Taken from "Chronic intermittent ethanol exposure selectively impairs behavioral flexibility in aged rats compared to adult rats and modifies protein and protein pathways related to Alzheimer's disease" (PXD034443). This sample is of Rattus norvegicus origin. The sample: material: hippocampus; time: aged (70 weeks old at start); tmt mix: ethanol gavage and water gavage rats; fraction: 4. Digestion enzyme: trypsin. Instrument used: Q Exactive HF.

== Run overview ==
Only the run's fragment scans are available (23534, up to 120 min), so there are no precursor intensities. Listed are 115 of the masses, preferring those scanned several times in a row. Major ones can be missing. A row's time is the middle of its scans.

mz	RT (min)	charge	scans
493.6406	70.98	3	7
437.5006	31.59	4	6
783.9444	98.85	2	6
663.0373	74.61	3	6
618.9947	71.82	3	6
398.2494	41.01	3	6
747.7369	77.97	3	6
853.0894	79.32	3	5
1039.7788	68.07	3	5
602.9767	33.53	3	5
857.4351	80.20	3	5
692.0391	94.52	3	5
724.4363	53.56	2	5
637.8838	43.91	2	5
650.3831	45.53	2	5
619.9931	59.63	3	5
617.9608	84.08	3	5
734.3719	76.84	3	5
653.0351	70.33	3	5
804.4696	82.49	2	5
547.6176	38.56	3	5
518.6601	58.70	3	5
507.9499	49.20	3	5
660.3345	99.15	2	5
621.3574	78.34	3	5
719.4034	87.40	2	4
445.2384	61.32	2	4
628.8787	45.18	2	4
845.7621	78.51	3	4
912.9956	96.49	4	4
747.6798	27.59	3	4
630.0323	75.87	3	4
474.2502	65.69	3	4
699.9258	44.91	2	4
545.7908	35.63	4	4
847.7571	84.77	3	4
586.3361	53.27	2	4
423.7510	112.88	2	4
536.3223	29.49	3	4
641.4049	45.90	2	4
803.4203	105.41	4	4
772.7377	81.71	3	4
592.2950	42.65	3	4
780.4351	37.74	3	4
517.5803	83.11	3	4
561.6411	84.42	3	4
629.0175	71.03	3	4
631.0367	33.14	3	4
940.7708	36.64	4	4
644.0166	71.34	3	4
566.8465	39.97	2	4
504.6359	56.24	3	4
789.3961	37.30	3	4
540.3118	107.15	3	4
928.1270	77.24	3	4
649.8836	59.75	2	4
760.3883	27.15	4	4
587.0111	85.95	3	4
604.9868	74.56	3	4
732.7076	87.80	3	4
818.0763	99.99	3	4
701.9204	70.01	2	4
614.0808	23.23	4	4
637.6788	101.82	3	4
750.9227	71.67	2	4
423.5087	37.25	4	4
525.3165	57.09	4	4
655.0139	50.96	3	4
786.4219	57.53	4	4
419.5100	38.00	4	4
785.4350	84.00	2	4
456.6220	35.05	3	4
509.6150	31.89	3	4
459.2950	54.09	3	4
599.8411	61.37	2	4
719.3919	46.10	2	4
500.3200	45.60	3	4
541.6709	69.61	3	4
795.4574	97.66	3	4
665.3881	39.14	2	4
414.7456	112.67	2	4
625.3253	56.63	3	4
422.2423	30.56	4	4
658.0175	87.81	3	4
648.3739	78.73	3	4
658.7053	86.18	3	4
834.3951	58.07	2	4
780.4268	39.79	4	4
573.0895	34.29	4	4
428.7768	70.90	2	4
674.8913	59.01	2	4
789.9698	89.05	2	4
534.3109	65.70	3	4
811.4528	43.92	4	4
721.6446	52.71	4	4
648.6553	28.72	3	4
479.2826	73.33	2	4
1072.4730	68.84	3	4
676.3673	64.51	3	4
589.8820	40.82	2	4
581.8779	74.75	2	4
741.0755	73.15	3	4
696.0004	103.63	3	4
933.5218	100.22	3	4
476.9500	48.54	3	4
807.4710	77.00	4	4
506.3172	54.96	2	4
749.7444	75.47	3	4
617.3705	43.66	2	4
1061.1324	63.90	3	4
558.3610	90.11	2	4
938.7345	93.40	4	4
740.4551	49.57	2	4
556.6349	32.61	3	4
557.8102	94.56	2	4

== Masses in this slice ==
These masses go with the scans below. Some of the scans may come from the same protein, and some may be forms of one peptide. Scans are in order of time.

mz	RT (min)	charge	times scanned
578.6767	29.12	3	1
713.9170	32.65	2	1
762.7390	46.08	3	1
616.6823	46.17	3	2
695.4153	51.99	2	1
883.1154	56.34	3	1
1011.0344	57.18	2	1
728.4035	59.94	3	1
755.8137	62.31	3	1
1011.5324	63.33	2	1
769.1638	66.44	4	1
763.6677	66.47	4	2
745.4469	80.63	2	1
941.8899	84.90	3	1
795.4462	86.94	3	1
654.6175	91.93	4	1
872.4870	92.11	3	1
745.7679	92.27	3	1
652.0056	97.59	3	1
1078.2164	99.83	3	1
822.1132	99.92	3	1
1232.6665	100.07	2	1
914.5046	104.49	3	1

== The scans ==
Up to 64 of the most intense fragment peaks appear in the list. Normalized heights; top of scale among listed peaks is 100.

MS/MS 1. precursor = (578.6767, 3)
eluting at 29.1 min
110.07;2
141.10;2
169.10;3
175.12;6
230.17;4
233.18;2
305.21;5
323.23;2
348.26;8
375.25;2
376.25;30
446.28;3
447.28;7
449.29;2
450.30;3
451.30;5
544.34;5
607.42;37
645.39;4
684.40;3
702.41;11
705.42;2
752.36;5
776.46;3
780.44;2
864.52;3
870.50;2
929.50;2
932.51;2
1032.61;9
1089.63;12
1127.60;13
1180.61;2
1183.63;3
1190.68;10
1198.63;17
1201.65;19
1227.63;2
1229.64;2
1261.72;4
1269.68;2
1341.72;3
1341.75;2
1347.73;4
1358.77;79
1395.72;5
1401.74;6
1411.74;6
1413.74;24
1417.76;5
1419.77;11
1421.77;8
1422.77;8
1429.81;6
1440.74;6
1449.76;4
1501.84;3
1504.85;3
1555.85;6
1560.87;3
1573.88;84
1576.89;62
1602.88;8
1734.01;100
Top candidate: [+304.2071]-APATGPAAADK[+304.2071]R (firm)
Protein: Potassium/sodium hyperpolarization-activated cyclic nucleotide-gated channel 1 (Hcn1, Q9JKB0)
Assigned peaks: [(175.12, "y_1"), (607.42, "y_2"), (864.52, "y_5"), (1032.61, "y_7"), (1089.63, "y_8"), (1190.68, "y_9"), (1261.72, "y_10"), (1358.77, "y_11"), (376.25, "b_1"), (544.34, "b_3"), (645.39, "b_4"), (702.41, "b_5"), (870.50, "b_7"), (1127.60, "b_10"), (705.42, "y_3-17"), (776.46, "y_4-17"), (1341.75, "y_11-17"), (684.40, "b_5-18"), (348.26, "a_1"), (1734.01, "precursor"), (305.21, "tag ion")]

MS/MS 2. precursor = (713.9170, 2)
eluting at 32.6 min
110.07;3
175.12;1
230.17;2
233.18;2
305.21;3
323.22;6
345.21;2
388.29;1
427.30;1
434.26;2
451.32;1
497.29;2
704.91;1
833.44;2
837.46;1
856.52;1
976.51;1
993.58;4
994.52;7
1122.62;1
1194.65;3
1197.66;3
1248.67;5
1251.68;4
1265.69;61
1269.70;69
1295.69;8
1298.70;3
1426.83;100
Top candidate: no confident match

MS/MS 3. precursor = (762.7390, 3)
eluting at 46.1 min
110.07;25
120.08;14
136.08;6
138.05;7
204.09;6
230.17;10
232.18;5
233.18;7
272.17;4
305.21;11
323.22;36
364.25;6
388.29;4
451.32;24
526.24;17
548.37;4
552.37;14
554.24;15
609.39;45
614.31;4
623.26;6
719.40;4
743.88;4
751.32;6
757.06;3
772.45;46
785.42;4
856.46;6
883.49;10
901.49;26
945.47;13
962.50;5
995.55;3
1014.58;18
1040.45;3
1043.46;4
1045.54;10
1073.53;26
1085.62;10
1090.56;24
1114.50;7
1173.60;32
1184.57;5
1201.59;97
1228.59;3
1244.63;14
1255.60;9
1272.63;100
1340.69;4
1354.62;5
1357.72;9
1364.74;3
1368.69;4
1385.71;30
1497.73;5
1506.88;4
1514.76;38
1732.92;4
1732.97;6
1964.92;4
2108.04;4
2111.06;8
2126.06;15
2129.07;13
Top candidate: no peptide assigned

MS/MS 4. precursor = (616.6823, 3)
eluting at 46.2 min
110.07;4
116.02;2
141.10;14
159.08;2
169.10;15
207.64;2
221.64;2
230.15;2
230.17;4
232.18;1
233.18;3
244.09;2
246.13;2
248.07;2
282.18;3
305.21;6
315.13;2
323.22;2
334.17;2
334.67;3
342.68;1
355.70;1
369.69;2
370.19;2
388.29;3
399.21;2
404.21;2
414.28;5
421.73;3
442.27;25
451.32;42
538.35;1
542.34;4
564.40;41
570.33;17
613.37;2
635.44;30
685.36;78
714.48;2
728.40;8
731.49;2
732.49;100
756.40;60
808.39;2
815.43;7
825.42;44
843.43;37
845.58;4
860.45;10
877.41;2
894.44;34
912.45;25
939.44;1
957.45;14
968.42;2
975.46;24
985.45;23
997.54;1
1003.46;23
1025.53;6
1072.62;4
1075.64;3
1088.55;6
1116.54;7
Top candidate: [+304.2071]-HQDASC[+57.0215]LPALK[+304.2071] (firm)
Protein: Presequence protease, mitochondrial (Pitrm1, A0A0G2K6D5)
Assigned peaks: [(451.32, "y_1"), (564.40, "y_2"), (635.44, "y_3"), (732.49, "y_4"), (845.58, "y_5"), (442.27, "b_1"), (221.64, "b_1^2+"), (570.33, "b_2"), (685.36, "b_3"), (756.40, "b_4"), (843.43, "b_5"), (1003.46, "b_6"), (1116.54, "b_7"), (714.48, "y_4-18"), (334.67, "b_3-17^2+"), (369.69, "b_4-18^2+"), (370.19, "b_4-17^2+"), (825.42, "b_5-18"), (985.45, "b_6-18"), (414.28, "a_1"), (542.34, "a_2"), (728.40, "a_4"), (815.43, "a_5"), (975.46, "a_6"), (1088.55, "a_7"), (141.10, "int PA-28"), (159.08, "int AS"), (169.10, "int PA"), (244.09, "int QD"), (248.07, "int SC[+57.0215]"), (282.18, "int LPA"), (315.13, "int QDA"), (110.07, "imm H"), (305.21, "tag ion")]

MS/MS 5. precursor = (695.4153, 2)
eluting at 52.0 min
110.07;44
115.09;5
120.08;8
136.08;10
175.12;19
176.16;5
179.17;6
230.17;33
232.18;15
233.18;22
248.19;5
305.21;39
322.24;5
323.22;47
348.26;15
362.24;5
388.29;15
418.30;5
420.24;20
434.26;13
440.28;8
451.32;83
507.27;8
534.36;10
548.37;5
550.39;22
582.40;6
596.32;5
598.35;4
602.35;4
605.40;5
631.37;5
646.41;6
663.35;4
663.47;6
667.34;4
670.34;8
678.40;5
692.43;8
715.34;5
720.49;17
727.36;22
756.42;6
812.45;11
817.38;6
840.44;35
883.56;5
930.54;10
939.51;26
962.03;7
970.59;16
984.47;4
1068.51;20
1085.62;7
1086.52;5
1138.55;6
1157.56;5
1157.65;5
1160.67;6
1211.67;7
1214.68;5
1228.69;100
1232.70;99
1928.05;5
Top candidate: [+304.2071]-DSYGIVK[+304.2071] (firm)
Protein: Family with sequence similarity 135, member B (Fam135b, F1LZ91)
Assigned peaks: [(451.32, "y_1"), (550.39, "y_2"), (663.47, "y_3"), (720.49, "y_4"), (883.56, "y_5"), (970.59, "y_6"), (420.24, "b_1"), (507.27, "b_2"), (670.34, "b_3"), (727.36, "b_4"), (840.44, "b_5"), (939.51, "b_6"), (812.45, "a_5"), (136.08, "imm Y"), (305.21, "tag ion")]

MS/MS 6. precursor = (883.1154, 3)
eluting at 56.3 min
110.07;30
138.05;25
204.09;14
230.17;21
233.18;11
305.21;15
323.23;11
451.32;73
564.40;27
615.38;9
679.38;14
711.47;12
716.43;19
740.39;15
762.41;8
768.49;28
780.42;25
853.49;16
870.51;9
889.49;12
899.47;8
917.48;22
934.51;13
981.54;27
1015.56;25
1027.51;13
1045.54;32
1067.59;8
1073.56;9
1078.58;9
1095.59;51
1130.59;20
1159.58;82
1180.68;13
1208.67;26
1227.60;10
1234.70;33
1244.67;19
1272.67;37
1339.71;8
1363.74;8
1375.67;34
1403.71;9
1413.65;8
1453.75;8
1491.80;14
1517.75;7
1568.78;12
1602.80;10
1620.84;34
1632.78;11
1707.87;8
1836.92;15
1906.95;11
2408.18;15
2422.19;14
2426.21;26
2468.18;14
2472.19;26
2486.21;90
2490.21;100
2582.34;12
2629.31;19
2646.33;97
Top candidate: [+304.2071]-GAM[+15.9949]VTHQNIMNDC[+57.0215]SGFIK[+304.2071] (firm)
Protein: Long-chain-fatty-acid--CoA ligase 1 (Acsl1, P18163)
Assigned peaks: [(451.32, "y_1"), (564.40, "y_2"), (711.47, "y_3"), (768.49, "y_4"), (1015.56, "y_6"), (1130.59, "y_7"), (1375.67, "y_9"), (1602.80, "y_11"), (679.38, "b_4"), (780.42, "b_5"), (917.48, "b_6"), (1045.54, "b_7"), (1159.58, "b_8"), (1272.67, "b_9"), (1403.71, "b_10"), (1517.75, "b_11"), (1632.78, "b_12"), (1227.60, "y_8-17"), (615.38, "b_4-64"), (716.43, "b_5-64"), (762.41, "b_5-18"), (853.49, "b_6-64"), (899.47, "b_6-18"), (981.54, "b_7-64"), (1095.59, "b_8-64"), (1208.67, "b_9-64"), (1339.71, "b_10-64"), (1453.75, "b_11-64"), (1568.78, "b_12-64"), (889.49, "a_6"), (1244.67, "a_9"), (110.07, "imm H"), (305.21, "tag ion")]

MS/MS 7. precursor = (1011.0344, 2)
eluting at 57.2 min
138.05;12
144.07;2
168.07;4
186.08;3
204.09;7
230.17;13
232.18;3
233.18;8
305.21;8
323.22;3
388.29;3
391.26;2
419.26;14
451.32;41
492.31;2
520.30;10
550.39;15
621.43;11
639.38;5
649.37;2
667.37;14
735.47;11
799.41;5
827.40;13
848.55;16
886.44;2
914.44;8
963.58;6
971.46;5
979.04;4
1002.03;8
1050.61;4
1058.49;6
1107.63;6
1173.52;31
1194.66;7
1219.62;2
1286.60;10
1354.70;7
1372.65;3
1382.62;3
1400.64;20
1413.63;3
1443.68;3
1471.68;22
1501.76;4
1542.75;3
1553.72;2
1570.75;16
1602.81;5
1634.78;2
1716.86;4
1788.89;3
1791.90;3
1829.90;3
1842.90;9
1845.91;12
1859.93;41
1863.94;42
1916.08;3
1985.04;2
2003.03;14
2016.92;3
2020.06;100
Top candidate: [+304.2071]-NTFC[+57.0215]SGSDLNAVK[+304.2071] (firm)
Protein: Ethylmalonyl-CoA decarboxylase (Echdc1, Q6AYG5)
Assigned peaks: [(451.32, "y_1"), (550.39, "y_2"), (621.43, "y_3"), (735.47, "y_4"), (848.55, "y_5"), (963.58, "y_6"), (1050.61, "y_7"), (1107.63, "y_8"), (1194.66, "y_9"), (1354.70, "y_10"), (1501.76, "y_11"), (1602.81, "y_12"), (419.26, "b_1"), (520.30, "b_2"), (667.37, "b_3"), (827.40, "b_4"), (914.44, "b_5"), (971.46, "b_6"), (1058.49, "b_7"), (1173.52, "b_8"), (1286.60, "b_9"), (1400.64, "b_10"), (1471.68, "b_11"), (1570.75, "b_12"), (649.37, "b_3-18"), (1382.62, "b_10-18"), (1553.72, "b_12-17"), (391.26, "a_1"), (492.31, "a_2"), (639.38, "a_3"), (799.41, "a_4"), (886.44, "a_5"), (1372.65, "a_10"), (1443.68, "a_11"), (1542.75, "a_12"), (1002.03, "precursor-18^2+"), (305.21, "tag ion")]

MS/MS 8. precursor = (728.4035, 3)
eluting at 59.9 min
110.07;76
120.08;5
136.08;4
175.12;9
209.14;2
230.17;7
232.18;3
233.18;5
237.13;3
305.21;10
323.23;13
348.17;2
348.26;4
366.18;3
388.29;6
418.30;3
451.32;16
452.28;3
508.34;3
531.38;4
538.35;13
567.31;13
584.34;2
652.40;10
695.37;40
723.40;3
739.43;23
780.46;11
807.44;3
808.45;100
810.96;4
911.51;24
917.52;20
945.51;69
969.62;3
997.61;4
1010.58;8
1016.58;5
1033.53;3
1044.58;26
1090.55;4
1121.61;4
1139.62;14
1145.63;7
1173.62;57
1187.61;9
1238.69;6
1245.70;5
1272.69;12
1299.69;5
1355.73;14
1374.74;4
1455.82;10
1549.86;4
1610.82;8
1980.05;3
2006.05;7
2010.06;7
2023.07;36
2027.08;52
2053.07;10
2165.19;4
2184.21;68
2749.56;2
Top candidate: [+304.2071]-FDQLHVEVTASNSK[+304.2071] (firm)
Protein: Inter-alpha-trypsin inhibitor heavy chain 5 (Itih5, M0RAR2)
Assigned peaks: [(451.32, "y_1"), (538.35, "y_2"), (652.40, "y_3"), (739.43, "y_4"), (911.51, "y_6"), (1010.58, "y_7"), (1139.62, "y_8"), (1238.69, "y_9"), (452.28, "b_1"), (567.31, "b_2"), (695.37, "b_3"), (808.45, "b_4"), (945.51, "b_5"), (1044.58, "b_6"), (1173.62, "b_7"), (1272.69, "b_8"), (1121.61, "y_8-18"), (1355.73, "b_9-18"), (780.46, "a_4"), (917.52, "a_5"), (1016.58, "a_6"), (1145.63, "a_7"), (209.14, "int HV-28"), (237.13, "int HV"), (348.17, "int HVE-18"), (366.18, "int HVE"), (110.07, "imm H"), (120.08, "imm F"), (305.21, "tag ion")]

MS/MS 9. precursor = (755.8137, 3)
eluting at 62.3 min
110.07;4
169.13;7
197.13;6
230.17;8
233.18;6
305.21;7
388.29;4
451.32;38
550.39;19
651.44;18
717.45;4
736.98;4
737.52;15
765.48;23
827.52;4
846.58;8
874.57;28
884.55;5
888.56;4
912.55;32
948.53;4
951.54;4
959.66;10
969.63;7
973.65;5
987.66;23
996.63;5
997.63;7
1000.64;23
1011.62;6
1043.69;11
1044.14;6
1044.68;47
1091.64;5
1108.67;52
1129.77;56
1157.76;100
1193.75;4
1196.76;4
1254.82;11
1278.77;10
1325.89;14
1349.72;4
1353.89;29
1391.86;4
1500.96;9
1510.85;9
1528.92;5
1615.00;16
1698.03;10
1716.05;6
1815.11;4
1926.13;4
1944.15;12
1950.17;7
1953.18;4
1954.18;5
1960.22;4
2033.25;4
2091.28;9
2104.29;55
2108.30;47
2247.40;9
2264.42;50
Top candidate: [+304.2071]-K[+304.2071]HLGLPVFNTVK[+304.2071] (firm)
Protein: Succinate--CoA ligase [ADP/GDP-forming] subunit alpha, mitochondrial (Suclg1, P13086)
Assigned peaks: [(451.32, "y_1"), (550.39, "y_2"), (651.44, "y_3"), (765.48, "y_4"), (912.55, "y_5"), (1011.62, "y_6"), (1108.67, "y_7"), (1278.77, "y_9"), (1391.86, "y_10"), (1528.92, "y_11"), (737.52, "b_1"), (874.57, "b_2"), (987.66, "b_3"), (1044.68, "b_4"), (1157.76, "b_5"), (1254.82, "b_6"), (1353.89, "b_7"), (1500.96, "b_8"), (1615.00, "b_9"), (1716.05, "b_10"), (1815.11, "b_11"), (1091.64, "y_7-17"), (1698.03, "b_10-18"), (846.58, "a_2"), (959.66, "a_3"), (1129.77, "a_5"), (1325.89, "a_7"), (169.13, "int PV-28"), (197.13, "int PV"), (110.07, "imm H"), (305.21, "tag ion")]

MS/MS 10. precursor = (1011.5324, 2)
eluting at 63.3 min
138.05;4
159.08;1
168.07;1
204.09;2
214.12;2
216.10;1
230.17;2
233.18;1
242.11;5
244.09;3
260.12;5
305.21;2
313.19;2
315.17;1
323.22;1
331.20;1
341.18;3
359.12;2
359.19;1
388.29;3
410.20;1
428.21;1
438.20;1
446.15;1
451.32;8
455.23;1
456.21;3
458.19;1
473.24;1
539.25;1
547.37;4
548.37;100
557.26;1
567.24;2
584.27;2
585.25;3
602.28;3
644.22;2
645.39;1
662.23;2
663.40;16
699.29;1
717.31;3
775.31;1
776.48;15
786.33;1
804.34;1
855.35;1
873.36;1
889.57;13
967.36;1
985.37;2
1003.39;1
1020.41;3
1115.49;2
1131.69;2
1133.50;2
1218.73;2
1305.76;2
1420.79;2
Top candidate: TGTVNEDSSEIILDPK[+304.2071] (firm)
Protein: Potassium/sodium hyperpolarization-activated cyclic nucleotide-gated channel 1 (Hcn1, Q9JKB0)
Assigned peaks: [(451.32, "y_1"), (548.37, "y_2"), (663.40, "y_3"), (776.48, "y_4"), (889.57, "y_5"), (1131.69, "y_7"), (1218.73, "y_8"), (1305.76, "y_9"), (1420.79, "y_10"), (159.08, "b_2"), (260.12, "b_3"), (359.19, "b_4"), (473.24, "b_5"), (602.28, "b_6"), (717.31, "b_7"), (804.34, "b_8"), (1020.41, "b_10"), (1133.50, "b_11"), (645.39, "y_3-18"), (242.11, "b_3-18"), (341.18, "b_4-18"), (455.23, "b_5-18"), (456.21, "b_5-17"), (584.27, "b_6-18"), (585.25, "b_6-17"), (699.29, "b_7-18"), (786.33, "b_8-18"), (873.36, "b_9-18"), (1003.39, "b_10-17"), (1115.49, "b_11-18"), (331.20, "a_4"), (214.12, "int VN"), (216.10, "int NE-28"), (244.09, "int NE"), (315.17, "int TVN"), (359.12, "int NED"), (446.15, "int NEDS"), (458.19, "int VNED"), (305.21, "tag ion")]

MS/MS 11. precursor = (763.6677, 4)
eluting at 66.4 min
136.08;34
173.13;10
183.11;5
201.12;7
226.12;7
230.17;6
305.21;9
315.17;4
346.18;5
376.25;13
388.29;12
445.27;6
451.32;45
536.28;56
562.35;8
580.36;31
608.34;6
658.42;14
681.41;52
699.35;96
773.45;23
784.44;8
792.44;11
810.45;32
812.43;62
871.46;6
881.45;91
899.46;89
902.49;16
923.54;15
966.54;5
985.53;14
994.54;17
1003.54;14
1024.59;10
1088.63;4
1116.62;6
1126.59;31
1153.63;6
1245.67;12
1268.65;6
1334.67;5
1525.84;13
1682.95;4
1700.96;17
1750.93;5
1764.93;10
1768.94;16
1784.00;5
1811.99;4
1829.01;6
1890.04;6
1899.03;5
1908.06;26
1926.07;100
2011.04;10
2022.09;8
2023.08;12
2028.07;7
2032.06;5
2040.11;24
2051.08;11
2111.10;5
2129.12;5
Top candidate: [+304.2071]-AC[+57.0215]YLSINPQK[+304.2071]DETLETEK[+304.2071] (firm)
Protein: Alpha-centractin (Actr1a, P85515)
Assigned peaks: [(451.32, "y_1"), (580.36, "y_2"), (681.41, "y_3"), (810.45, "y_4"), (923.54, "y_5"), (1024.59, "y_6"), (1153.63, "y_7"), (1268.65, "y_8"), (1700.96, "y_9"), (1829.01, "y_10"), (1926.07, "y_11"), (2040.11, "y_12"), (376.25, "b_1"), (536.28, "b_2"), (699.35, "b_3"), (812.43, "b_4"), (899.46, "b_5"), (1126.59, "b_7"), (1784.00, "b_10"), (1899.03, "b_11"), (2028.07, "b_12"), (2129.12, "b_13"), (562.35, "y_2-18"), (792.44, "y_4-18"), (1682.95, "y_9-18"), (1811.99, "y_10-17"), (1908.06, "y_11-18"), (2022.09, "y_12-18"), (2023.08, "y_12-17"), (881.45, "b_5-18"), (994.54, "b_6-18"), (1334.67, "b_9-17"), (2011.04, "b_12-17"), (2111.10, "b_13-18"), (784.44, "a_4"), (871.46, "a_5"), (173.13, "int LS-28"), (183.11, "int LS-18"), (201.12, "int LS"), (226.12, "int PQ"), (315.17, "int SIN"), (658.42, "int PQK[+304.2071]"), (773.45, "int PQK[+304.2071]D"), (902.49, "int PQK[+304.2071]DE"), (1003.54, "int PQK[+304.2071]DET"), (136.08, "imm Y"), (305.21, "tag ion")]

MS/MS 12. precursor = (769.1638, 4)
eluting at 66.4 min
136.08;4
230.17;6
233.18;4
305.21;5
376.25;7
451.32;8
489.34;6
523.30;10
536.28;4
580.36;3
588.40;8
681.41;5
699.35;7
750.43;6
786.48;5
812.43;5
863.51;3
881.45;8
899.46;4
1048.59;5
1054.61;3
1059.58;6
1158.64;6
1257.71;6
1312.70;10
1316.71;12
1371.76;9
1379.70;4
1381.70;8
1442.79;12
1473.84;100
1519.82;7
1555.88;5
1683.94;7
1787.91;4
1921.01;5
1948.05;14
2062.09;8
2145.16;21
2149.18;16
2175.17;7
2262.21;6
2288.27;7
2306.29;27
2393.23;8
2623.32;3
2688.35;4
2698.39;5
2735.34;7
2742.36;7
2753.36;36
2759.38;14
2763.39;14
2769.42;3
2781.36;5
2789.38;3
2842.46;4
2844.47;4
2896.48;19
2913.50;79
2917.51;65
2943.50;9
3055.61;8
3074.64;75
Top candidate: [+304.2071]-AC[+57.0215]YLSINPQK[+304.2071]DETLETEK[+304.2071] and a sodium ion in place of a proton (+21.982 Da), position not fixed by the fragments (tentative)
Protein: Alpha-centractin (Actr1a, P85515), if the peptide is right
Assigned peaks: [(451.32, "y_1"), (580.36, "y_2"), (681.41, "y_3"), (1948.05, "y_11"), (2062.09, "y_12"), (2175.17, "y_13"), (2262.21, "y_14"), (2698.39, "y_17"), (376.25, "b_1"), (536.28, "b_2"), (699.35, "b_3"), (812.43, "b_4"), (899.46, "b_5"), (1921.01, "b_11"), (2393.23, "b_15"), (2623.32, "b_17"), (881.45, "b_5-18"), (136.08, "imm Y"), (305.21, "tag ion")]

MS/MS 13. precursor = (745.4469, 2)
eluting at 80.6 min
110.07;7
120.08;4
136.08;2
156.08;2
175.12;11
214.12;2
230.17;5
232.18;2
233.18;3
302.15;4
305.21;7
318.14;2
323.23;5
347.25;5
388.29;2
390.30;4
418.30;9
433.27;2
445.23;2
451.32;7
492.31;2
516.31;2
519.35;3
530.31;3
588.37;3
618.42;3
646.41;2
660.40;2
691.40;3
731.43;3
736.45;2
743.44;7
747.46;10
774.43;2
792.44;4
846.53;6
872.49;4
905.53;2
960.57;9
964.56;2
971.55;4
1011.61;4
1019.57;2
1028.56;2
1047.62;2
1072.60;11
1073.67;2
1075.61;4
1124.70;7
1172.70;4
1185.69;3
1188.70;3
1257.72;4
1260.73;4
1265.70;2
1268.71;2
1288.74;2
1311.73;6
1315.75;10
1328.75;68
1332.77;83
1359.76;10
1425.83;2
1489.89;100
Top candidate: [+304.2071]-LTVEVNILER (firm)
Protein: Inter-alpha-trypsin inhibitor heavy chain 5 (Itih5, M0RAR2)
Assigned peaks: [(175.12, "y_1"), (743.44, "y_6"), (872.49, "y_7"), (971.55, "y_8"), (1072.60, "y_9"), (418.30, "b_1"), (519.35, "b_2"), (618.42, "b_3"), (747.46, "b_4"), (846.53, "b_5"), (960.57, "b_6"), (390.30, "a_1"), (736.45, "precursor-18^2+"), (1489.89, "precursor"), (305.21, "tag ion")]

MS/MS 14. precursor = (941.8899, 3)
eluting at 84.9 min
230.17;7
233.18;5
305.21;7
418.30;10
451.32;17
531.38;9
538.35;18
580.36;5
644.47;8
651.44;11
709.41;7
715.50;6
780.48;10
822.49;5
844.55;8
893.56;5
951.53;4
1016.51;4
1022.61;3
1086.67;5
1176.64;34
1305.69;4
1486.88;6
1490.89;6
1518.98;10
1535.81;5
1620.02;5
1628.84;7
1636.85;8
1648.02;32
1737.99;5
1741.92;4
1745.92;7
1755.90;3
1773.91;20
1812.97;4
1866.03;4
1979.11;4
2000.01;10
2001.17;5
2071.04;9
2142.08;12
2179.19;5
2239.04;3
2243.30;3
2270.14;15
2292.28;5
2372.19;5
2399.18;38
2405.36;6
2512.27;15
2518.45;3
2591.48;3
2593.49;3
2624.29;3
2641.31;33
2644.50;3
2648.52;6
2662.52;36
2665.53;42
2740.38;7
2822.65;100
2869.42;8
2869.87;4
Top candidate: [+304.2071]-LLLAELEK[+304.2071]EPGAEIEEK[+304.2071] (firm)
Protein: Inositol hexakisphosphate and diphosphoinositol-pentakisphosphate kinase 1 (Ppip5k1, P0C644)
Assigned peaks: [(451.32, "y_1"), (580.36, "y_2"), (709.41, "y_3"), (822.49, "y_4"), (951.53, "y_5"), (1176.64, "y_8"), (1305.69, "y_9"), (1737.99, "y_10"), (418.30, "b_1"), (531.38, "b_2"), (644.47, "b_3"), (715.50, "b_4"), (844.55, "b_5"), (1086.67, "b_7"), (1518.98, "b_8"), (1648.02, "b_9"), (1620.02, "a_9"), (305.21, "tag ion")]

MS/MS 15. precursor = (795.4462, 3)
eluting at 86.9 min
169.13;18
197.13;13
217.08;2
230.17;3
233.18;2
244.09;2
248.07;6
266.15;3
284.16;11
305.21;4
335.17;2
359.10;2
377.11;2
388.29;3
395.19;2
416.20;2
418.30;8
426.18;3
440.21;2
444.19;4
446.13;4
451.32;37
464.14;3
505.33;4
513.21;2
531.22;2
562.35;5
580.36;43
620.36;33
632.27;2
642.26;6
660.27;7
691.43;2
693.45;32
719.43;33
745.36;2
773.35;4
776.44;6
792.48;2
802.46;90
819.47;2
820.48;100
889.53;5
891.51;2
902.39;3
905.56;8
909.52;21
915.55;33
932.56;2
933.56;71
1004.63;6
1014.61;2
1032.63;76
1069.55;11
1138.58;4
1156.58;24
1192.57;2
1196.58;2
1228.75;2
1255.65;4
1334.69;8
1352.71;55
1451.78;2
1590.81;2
Top candidate: [+304.2071]-LSDVTLVPVSC[+57.0215]SELEK[+304.2071] (firm)
Protein: Putative hydrolase DDAH2 (Ddah2, Q6MG60)
Assigned peaks: [(451.32, "y_1"), (580.36, "y_2"), (693.45, "y_3"), (909.52, "y_5"), (1069.55, "y_6"), (1156.58, "y_7"), (1255.65, "y_8"), (1352.71, "y_9"), (1451.78, "y_10"), (418.30, "b_1"), (505.33, "b_2"), (620.36, "b_3"), (719.43, "b_4"), (820.48, "b_5"), (933.56, "b_6"), (1032.63, "b_7"), (1228.75, "b_9"), (562.35, "y_2-18"), (891.51, "y_5-18"), (1138.58, "y_7-18"), (1334.69, "y_9-18"), (802.46, "b_5-18"), (915.55, "b_6-18"), (1014.61, "b_7-18"), (691.43, "a_4"), (792.48, "a_5"), (905.56, "a_6"), (1004.63, "a_7"), (169.13, "int VP-28"), (197.13, "int VP"), (217.08, "int SE"), (248.07, "int SC[+57.0215]"), (266.15, "int PVS-18"), (284.16, "int PVS"), (359.10, "int C[+57.0215]SE-18"), (377.11, "int C[+57.0215]SE"), (444.19, "int PVSC[+57.0215]"), (464.14, "int SC[+57.0215]SE"), (531.22, "int PVSC[+57.0215]S"), (660.27, "int PVSC[+57.0215]SE"), (305.21, "tag ion")]

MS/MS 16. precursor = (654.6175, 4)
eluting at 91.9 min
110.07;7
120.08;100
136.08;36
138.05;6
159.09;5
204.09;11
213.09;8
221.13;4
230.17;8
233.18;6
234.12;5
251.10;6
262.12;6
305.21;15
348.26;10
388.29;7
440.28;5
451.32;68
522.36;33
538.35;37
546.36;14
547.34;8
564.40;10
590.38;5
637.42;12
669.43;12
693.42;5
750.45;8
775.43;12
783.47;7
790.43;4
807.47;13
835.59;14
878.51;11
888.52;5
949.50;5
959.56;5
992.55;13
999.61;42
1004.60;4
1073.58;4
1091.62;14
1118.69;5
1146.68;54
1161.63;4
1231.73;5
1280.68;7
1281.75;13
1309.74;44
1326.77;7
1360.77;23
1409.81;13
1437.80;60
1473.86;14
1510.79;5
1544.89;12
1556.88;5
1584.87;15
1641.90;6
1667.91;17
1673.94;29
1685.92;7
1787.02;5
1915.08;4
Top candidate: [+304.2071]-FK[+304.2071]DFYQFTFNFAK[+304.2071] (firm)
Protein: DCN1-like protein (Dcun1d1, A0A8I5ZYZ4)
Assigned peaks: [(451.32, "y_1"), (522.36, "y_2"), (669.43, "y_3"), (783.47, "y_4"), (999.61, "b_3"), (1146.68, "b_4"), (1309.74, "b_5"), (1437.80, "b_6"), (1584.87, "b_7"), (1685.92, "b_8"), (1161.63, "y_7-17"), (1073.58, "y_12-18^2+"), (1667.91, "b_8-18"), (1118.69, "a_4"), (1281.75, "a_5"), (1409.81, "a_6"), (1556.88, "a_7"), (234.12, "int FN-28"), (262.12, "int FN"), (120.08, "imm F"), (136.08, "imm Y"), (305.21, "tag ion")]

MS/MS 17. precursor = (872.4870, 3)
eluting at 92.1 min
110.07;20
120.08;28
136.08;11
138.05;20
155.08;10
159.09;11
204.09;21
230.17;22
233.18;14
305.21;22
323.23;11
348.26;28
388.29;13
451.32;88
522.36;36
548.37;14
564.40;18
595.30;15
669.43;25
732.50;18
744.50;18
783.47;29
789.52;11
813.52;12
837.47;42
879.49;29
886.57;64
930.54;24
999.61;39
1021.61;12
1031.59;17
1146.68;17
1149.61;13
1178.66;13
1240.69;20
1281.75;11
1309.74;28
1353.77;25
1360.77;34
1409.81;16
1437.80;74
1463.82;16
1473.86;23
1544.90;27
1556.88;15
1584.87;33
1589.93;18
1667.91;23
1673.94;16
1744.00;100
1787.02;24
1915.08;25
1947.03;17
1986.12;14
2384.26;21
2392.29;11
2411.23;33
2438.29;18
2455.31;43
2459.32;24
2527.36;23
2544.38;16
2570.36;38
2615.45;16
Same neutral mass as scan 16, at another charge and at about the same time. Shared peaks include scan 16's b_4, b_5, b_6, b_7, y_1, y_2, y_3 and y_4.
Top candidate: [+304.2071]-FK[+304.2071]DFYQFTFNFAK[+304.2071] (firm)
Protein: DCN1-like protein (Dcun1d1, A0A8I5ZYZ4)
Assigned peaks: [(451.32, "y_1"), (522.36, "y_2"), (669.43, "y_3"), (783.47, "y_4"), (930.54, "y_5"), (1031.59, "y_6"), (1178.66, "y_7"), (999.61, "b_3"), (1146.68, "b_4"), (1309.74, "b_5"), (1437.80, "b_6"), (1584.87, "b_7"), (1947.03, "b_10"), (1667.91, "b_8-18"), (1281.75, "a_5"), (1409.81, "a_6"), (1556.88, "a_7"), (2615.45, "precursor"), (120.08, "imm F"), (136.08, "imm Y"), (305.21, "tag ion")]

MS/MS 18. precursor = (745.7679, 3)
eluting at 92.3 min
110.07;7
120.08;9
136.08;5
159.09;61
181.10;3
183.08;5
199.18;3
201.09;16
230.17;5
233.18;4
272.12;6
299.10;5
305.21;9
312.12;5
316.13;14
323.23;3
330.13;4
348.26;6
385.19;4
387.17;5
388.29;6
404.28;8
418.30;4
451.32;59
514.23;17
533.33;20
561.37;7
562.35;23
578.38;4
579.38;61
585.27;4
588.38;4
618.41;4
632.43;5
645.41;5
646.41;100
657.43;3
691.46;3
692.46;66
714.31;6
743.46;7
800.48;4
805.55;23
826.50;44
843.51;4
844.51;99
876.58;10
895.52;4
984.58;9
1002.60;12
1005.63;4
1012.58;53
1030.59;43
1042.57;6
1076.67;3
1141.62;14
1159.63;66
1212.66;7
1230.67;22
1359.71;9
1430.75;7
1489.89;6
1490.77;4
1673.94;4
Top candidate: [+304.2071]-VELPTWEAEAIIQK[+304.2071] (firm)
Protein: Phosphatidylinositol 3,4,5-trisphosphate 5-phosphatase 1 (Inpp5d, P97573)
Assigned peaks: [(451.32, "y_1"), (579.38, "y_2"), (692.46, "y_3"), (805.55, "y_4"), (876.58, "y_5"), (1005.63, "y_6"), (1076.67, "y_7"), (404.28, "b_1"), (533.33, "b_2"), (646.41, "b_3"), (743.46, "b_4"), (844.51, "b_5"), (1030.59, "b_6"), (1159.63, "b_7"), (1230.67, "b_8"), (1359.71, "b_9"), (1430.75, "b_10"), (561.37, "y_2-18"), (562.35, "y_2-17"), (826.50, "b_5-18"), (1012.58, "b_6-18"), (1141.62, "b_7-18"), (1212.66, "b_8-18"), (618.41, "a_3"), (1002.60, "a_6"), (183.08, "int EA-18"), (201.09, "int EA"), (272.12, "int AEA"), (312.12, "int EAE-18"), (316.13, "int WE"), (330.13, "int EAE"), (385.19, "int PTW"), (387.17, "int WEA"), (514.23, "int PTWE"), (585.27, "int PTWEA"), (714.31, "int PTWEAE"), (159.09, "imm W"), (305.21, "tag ion")]

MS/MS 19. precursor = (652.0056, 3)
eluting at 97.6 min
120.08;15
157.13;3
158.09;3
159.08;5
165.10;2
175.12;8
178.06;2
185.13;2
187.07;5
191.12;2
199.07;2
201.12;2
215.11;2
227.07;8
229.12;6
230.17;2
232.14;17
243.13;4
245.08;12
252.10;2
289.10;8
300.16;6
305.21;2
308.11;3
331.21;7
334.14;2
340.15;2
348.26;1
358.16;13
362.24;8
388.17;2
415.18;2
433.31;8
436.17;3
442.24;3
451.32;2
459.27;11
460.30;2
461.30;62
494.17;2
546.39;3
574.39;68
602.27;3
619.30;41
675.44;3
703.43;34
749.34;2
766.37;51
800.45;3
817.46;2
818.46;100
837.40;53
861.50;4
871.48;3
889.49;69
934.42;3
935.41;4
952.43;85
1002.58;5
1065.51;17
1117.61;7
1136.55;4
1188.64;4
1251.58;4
Top candidate: [+304.2071]-GVLEDALDAFC[+57.0215]QVGR (firm)
Protein: Solute carrier family 35 member F6 (Slc35f6, Q5RKH7)
Assigned peaks: [(175.12, "y_1"), (232.14, "y_2"), (331.21, "y_3"), (459.27, "y_4"), (619.30, "y_5"), (766.37, "y_6"), (837.40, "y_7"), (952.43, "y_8"), (1065.51, "y_9"), (1136.55, "y_10"), (1251.58, "y_11"), (362.24, "b_1"), (461.30, "b_2"), (574.39, "b_3"), (703.43, "b_4"), (818.46, "b_5"), (889.49, "b_6"), (1002.58, "b_7"), (1117.61, "b_8"), (1188.64, "b_9"), (158.09, "y_1-17"), (215.11, "y_2-17"), (442.24, "y_4-17"), (602.27, "y_5-17"), (749.34, "y_6-17"), (934.42, "y_8-18"), (935.41, "y_8-17"), (800.45, "b_5-18"), (871.48, "b_6-18"), (433.31, "a_2"), (546.39, "a_3"), (675.44, "a_4"), (861.50, "a_6"), (157.13, "int AL-28"), (159.08, "int DA-28"), (185.13, "int AL"), (187.07, "int DA"), (201.12, "int LD-28"), (227.07, "int ED-18"), (229.12, "int LD"), (243.13, "int LE"), (245.08, "int ED"), (289.10, "int C[+57.0215]Q"), (300.16, "int DAL"), (308.11, "int FC[+57.0215]"), (334.14, "int DAF"), (340.15, "int LED-18"), (358.16, "int LED"), (388.17, "int C[+57.0215]QV"), (415.18, "int DALD"), (436.17, "int FC[+57.0215]Q"), (494.17, "int DAFC[+57.0215]"), (120.08, "imm F"), (305.21, "tag ion")]

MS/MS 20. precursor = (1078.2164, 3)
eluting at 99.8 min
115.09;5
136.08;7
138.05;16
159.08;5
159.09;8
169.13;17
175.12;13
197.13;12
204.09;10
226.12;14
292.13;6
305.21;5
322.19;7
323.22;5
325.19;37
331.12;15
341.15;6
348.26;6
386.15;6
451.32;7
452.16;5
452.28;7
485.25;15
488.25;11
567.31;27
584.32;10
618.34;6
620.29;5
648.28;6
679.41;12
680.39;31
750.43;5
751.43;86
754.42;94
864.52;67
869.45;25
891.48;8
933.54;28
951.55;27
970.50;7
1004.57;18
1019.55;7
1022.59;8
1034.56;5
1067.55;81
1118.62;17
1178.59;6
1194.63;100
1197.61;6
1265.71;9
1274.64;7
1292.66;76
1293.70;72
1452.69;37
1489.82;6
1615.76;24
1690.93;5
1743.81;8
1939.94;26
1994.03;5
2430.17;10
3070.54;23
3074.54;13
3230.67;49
Top candidate: [+304.2071]-FDIALSAGDVPVQYC[+57.0215]PQPTN[+0.9840]GIVYFR (firm)
Protein: Presequence protease, mitochondrial (Pitrm1, A0A0G2K6D5)
Assigned peaks: [(175.12, "y_1"), (322.19, "y_2"), (485.25, "y_3"), (584.32, "y_4"), (754.42, "y_6"), (869.45, "y_7"), (970.50, "y_8"), (1067.55, "y_9"), (1292.66, "y_11"), (1452.69, "y_12"), (1615.76, "y_13"), (1743.81, "y_14"), (1939.94, "y_16"), (452.28, "b_1"), (567.31, "b_2"), (680.39, "b_3"), (751.43, "b_4"), (864.52, "b_5"), (951.55, "b_6"), (1022.59, "b_7"), (1194.63, "b_9"), (1293.70, "b_10"), (1489.82, "b_12"), (1178.59, "y_10-17"), (1274.64, "y_11-18"), (933.54, "b_6-18"), (1004.57, "b_7-18"), (1265.71, "a_10"), (159.08, "int SA"), (169.13, "int VP-28"), (197.13, "int VP"), (226.12, "int PQ"), (292.13, "int QY"), (325.19, "int PVQ"), (331.12, "int SAGD"), (386.15, "int C[+57.0215]PQ"), (452.16, "int QYC[+57.0215]"), (488.25, "int PVQY"), (648.28, "int PVQYC[+57.0215]"), (136.08, "imm Y"), (305.21, "tag ion")]

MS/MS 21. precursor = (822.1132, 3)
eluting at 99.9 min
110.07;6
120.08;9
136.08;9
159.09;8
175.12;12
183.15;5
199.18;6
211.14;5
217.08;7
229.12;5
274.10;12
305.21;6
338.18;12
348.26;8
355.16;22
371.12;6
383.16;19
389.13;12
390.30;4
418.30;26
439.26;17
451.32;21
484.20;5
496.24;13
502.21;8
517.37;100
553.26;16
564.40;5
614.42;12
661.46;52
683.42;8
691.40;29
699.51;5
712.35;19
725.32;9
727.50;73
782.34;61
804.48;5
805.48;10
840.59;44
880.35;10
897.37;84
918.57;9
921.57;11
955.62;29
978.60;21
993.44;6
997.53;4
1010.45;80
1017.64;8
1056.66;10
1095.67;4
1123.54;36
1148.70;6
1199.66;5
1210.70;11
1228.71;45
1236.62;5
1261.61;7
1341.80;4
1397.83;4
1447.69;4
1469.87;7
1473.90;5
Top candidate: [+304.2071]-LVPLLDTGDIIIDGGNSEYR (firm)
Protein: 6-phosphogluconate dehydrogenase, decarboxylating (Pgd, P85968)
Assigned peaks: [(175.12, "y_1"), (338.18, "y_2"), (725.32, "y_6"), (782.34, "y_7"), (897.37, "y_8"), (1010.45, "y_9"), (1123.54, "y_10"), (1236.62, "y_11"), (418.30, "b_1"), (517.37, "b_2"), (614.42, "b_3"), (727.50, "b_4"), (840.59, "b_5"), (955.62, "b_6"), (1056.66, "b_7"), (1228.71, "b_9"), (1341.80, "b_10"), (880.35, "y_8-17"), (993.44, "y_9-17"), (1095.67, "b_8-18"), (1210.70, "b_9-18"), (390.30, "a_1"), (699.51, "a_4"), (183.15, "int PL-28"), (211.14, "int PL"), (217.08, "int DT"), (229.12, "int LD"), (274.10, "int DTG"), (389.13, "int DTGD"), (439.26, "int PLLD"), (136.08, "imm Y"), (305.21, "tag ion")]

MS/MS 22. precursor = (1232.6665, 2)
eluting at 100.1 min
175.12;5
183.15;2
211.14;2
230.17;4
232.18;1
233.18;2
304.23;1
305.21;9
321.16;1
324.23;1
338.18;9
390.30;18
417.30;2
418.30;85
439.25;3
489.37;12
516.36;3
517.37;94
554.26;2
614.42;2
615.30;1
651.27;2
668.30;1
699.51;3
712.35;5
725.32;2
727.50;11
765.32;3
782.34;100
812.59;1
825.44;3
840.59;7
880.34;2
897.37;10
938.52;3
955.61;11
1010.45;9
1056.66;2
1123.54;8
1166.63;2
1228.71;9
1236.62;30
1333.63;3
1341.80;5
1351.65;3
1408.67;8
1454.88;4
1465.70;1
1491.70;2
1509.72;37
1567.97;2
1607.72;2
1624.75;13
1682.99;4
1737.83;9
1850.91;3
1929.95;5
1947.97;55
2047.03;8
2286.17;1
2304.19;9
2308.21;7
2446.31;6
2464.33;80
The same neutral mass as scan 21, in a different charge state and at about the same time. Recurring here: scan 21's y_1, y_2, y_6, y_7, y_8, y_9, y_10 and y_11.
Top candidate: [+304.2071]-LVPLLDTGDIIIDGGNSEYR (firm)
Protein: 6-phosphogluconate dehydrogenase, decarboxylating (Pgd, P85968)
Assigned peaks: [(175.12, "y_1"), (338.18, "y_2"), (554.26, "y_4"), (668.30, "y_5"), (725.32, "y_6"), (782.34, "y_7"), (897.37, "y_8"), (1010.45, "y_9"), (1123.54, "y_10"), (1236.62, "y_11"), (1351.65, "y_12"), (1408.67, "y_13"), (1509.72, "y_14"), (1624.75, "y_15"), (1737.83, "y_16"), (1850.91, "y_17"), (1947.97, "y_18"), (2047.03, "y_19"), (418.30, "b_1"), (517.37, "b_2"), (614.42, "b_3"), (727.50, "b_4"), (840.59, "b_5"), (955.61, "b_6"), (1056.66, "b_7"), (1228.71, "b_9"), (1341.80, "b_10"), (1454.88, "b_11"), (1567.97, "b_12"), (1682.99, "b_13"), (321.16, "y_2-17"), (651.27, "y_5-17"), (765.32, "y_7-17"), (880.34, "y_8-17"), (1333.63, "y_12-18"), (1491.70, "y_14-18"), (1607.72, "y_15-17"), (1929.95, "y_18-18"), (390.30, "a_1"), (489.37, "a_2"), (699.51, "a_4"), (812.59, "a_5"), (2464.33, "precursor"), (183.15, "int PL-28"), (211.14, "int PL"), (324.23, "int PLL"), (439.25, "int PLLD"), (305.21, "tag ion")]

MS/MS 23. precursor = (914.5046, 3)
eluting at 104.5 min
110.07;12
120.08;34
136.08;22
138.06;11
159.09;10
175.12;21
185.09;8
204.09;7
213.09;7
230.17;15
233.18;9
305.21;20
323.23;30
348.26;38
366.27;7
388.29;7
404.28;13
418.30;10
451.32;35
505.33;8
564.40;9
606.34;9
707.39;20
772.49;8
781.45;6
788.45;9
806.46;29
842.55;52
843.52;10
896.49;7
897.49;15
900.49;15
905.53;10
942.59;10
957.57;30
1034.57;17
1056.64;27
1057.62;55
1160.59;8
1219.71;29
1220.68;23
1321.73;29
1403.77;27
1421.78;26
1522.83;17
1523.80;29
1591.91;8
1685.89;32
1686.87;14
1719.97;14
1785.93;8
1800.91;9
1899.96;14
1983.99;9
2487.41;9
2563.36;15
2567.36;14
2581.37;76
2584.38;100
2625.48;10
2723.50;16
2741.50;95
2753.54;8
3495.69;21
Top candidate: unassigned

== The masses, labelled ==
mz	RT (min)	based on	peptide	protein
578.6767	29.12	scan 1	[+304.2071]-APATGPAAADK[+304.2071]R	Hcn1
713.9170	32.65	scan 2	unknown	-
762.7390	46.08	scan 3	unknown	-
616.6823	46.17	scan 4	[+304.2071]-HQDASC[+57.0215]LPALK[+304.2071]	Pitrm1
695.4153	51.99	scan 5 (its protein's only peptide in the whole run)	[+304.2071]-DSYGIVK[+304.2071]	Fam135b (rests on one peptide)
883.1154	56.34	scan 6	[+304.2071]-GAM[+15.9949]VTHQNIMNDC[+57.0215]SGFIK[+304.2071]	Acsl1
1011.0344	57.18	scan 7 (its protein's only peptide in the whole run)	[+304.2071]-NTFC[+57.0215]SGSDLNAVK[+304.2071]	Echdc1 (rests on one peptide)
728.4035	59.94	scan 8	[+304.2071]-FDQLHVEVTASNSK[+304.2071]	Itih5
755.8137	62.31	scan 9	[+304.2071]-K[+304.2071]HLGLPVFNTVK[+304.2071]	Suclg1
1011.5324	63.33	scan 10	TGTVNEDSSEIILDPK[+304.2071]	Hcn1
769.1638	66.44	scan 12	[+304.2071]-AC[+57.0215]YLSINPQK[+304.2071]DETLETEK[+304.2071] plus a sodium ion in place of a proton (+21.982 Da), site not determined (only a guess)	Actr1a, if the peptide is right
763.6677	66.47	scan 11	[+304.2071]-AC[+57.0215]YLSINPQK[+304.2071]DETLETEK[+304.2071]	Actr1a
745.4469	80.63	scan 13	[+304.2071]-LTVEVNILER	Itih5
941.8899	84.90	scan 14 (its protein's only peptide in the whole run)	[+304.2071]-LLLAELEK[+304.2071]EPGAEIEEK[+304.2071]	Ppip5k1 (rests on one peptide)
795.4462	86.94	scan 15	[+304.2071]-LSDVTLVPVSC[+57.0215]SELEK[+304.2071]	Ddah2
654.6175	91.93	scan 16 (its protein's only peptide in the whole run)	[+304.2071]-FK[+304.2071]DFYQFTFNFAK[+304.2071]	Dcun1d1 (rests on one peptide)
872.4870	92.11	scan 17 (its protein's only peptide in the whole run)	[+304.2071]-FK[+304.2071]DFYQFTFNFAK[+304.2071]	Dcun1d1 (rests on one peptide)
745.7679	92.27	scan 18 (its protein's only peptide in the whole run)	[+304.2071]-VELPTWEAEAIIQK[+304.2071]	Inpp5d (rests on one peptide)
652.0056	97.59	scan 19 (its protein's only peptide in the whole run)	[+304.2071]-GVLEDALDAFC[+57.0215]QVGR	Slc35f6 (rests on one peptide)
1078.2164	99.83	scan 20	[+304.2071]-FDIALSAGDVPVQYC[+57.0215]PQPTN[+0.9840]GIVYFR	Pitrm1
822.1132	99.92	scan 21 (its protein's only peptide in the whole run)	[+304.2071]-LVPLLDTGDIIIDGGNSEYR	Pgd (rests on one peptide)
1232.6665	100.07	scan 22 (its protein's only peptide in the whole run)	[+304.2071]-LVPLLDTGDIIIDGGNSEYR	Pgd (rests on one peptide)
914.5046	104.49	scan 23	unknown	-

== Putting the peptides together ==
- Scans 1 and 10: 2 peptides of Potassium/sodium hyperpolarization-activated cyclic nucleotide-gated channel 1 (Hcn1, Q9JKB0). These scans cover residues 25-36 and 185-200 of its 902 residues.
- Scans 4 and 20: 2 peptides of Presequence protease, mitochondrial (Pitrm1, A0A0G2K6D5). These scans cover residues 550-560 and 573-598 of its 1035 residues.
- Scans 8 and 13: 2 peptides of Inter-alpha-trypsin inhibitor heavy chain 5 (Itih5, M0RAR2). These scans cover residues 229-238 and 567-580 of its 997 residues.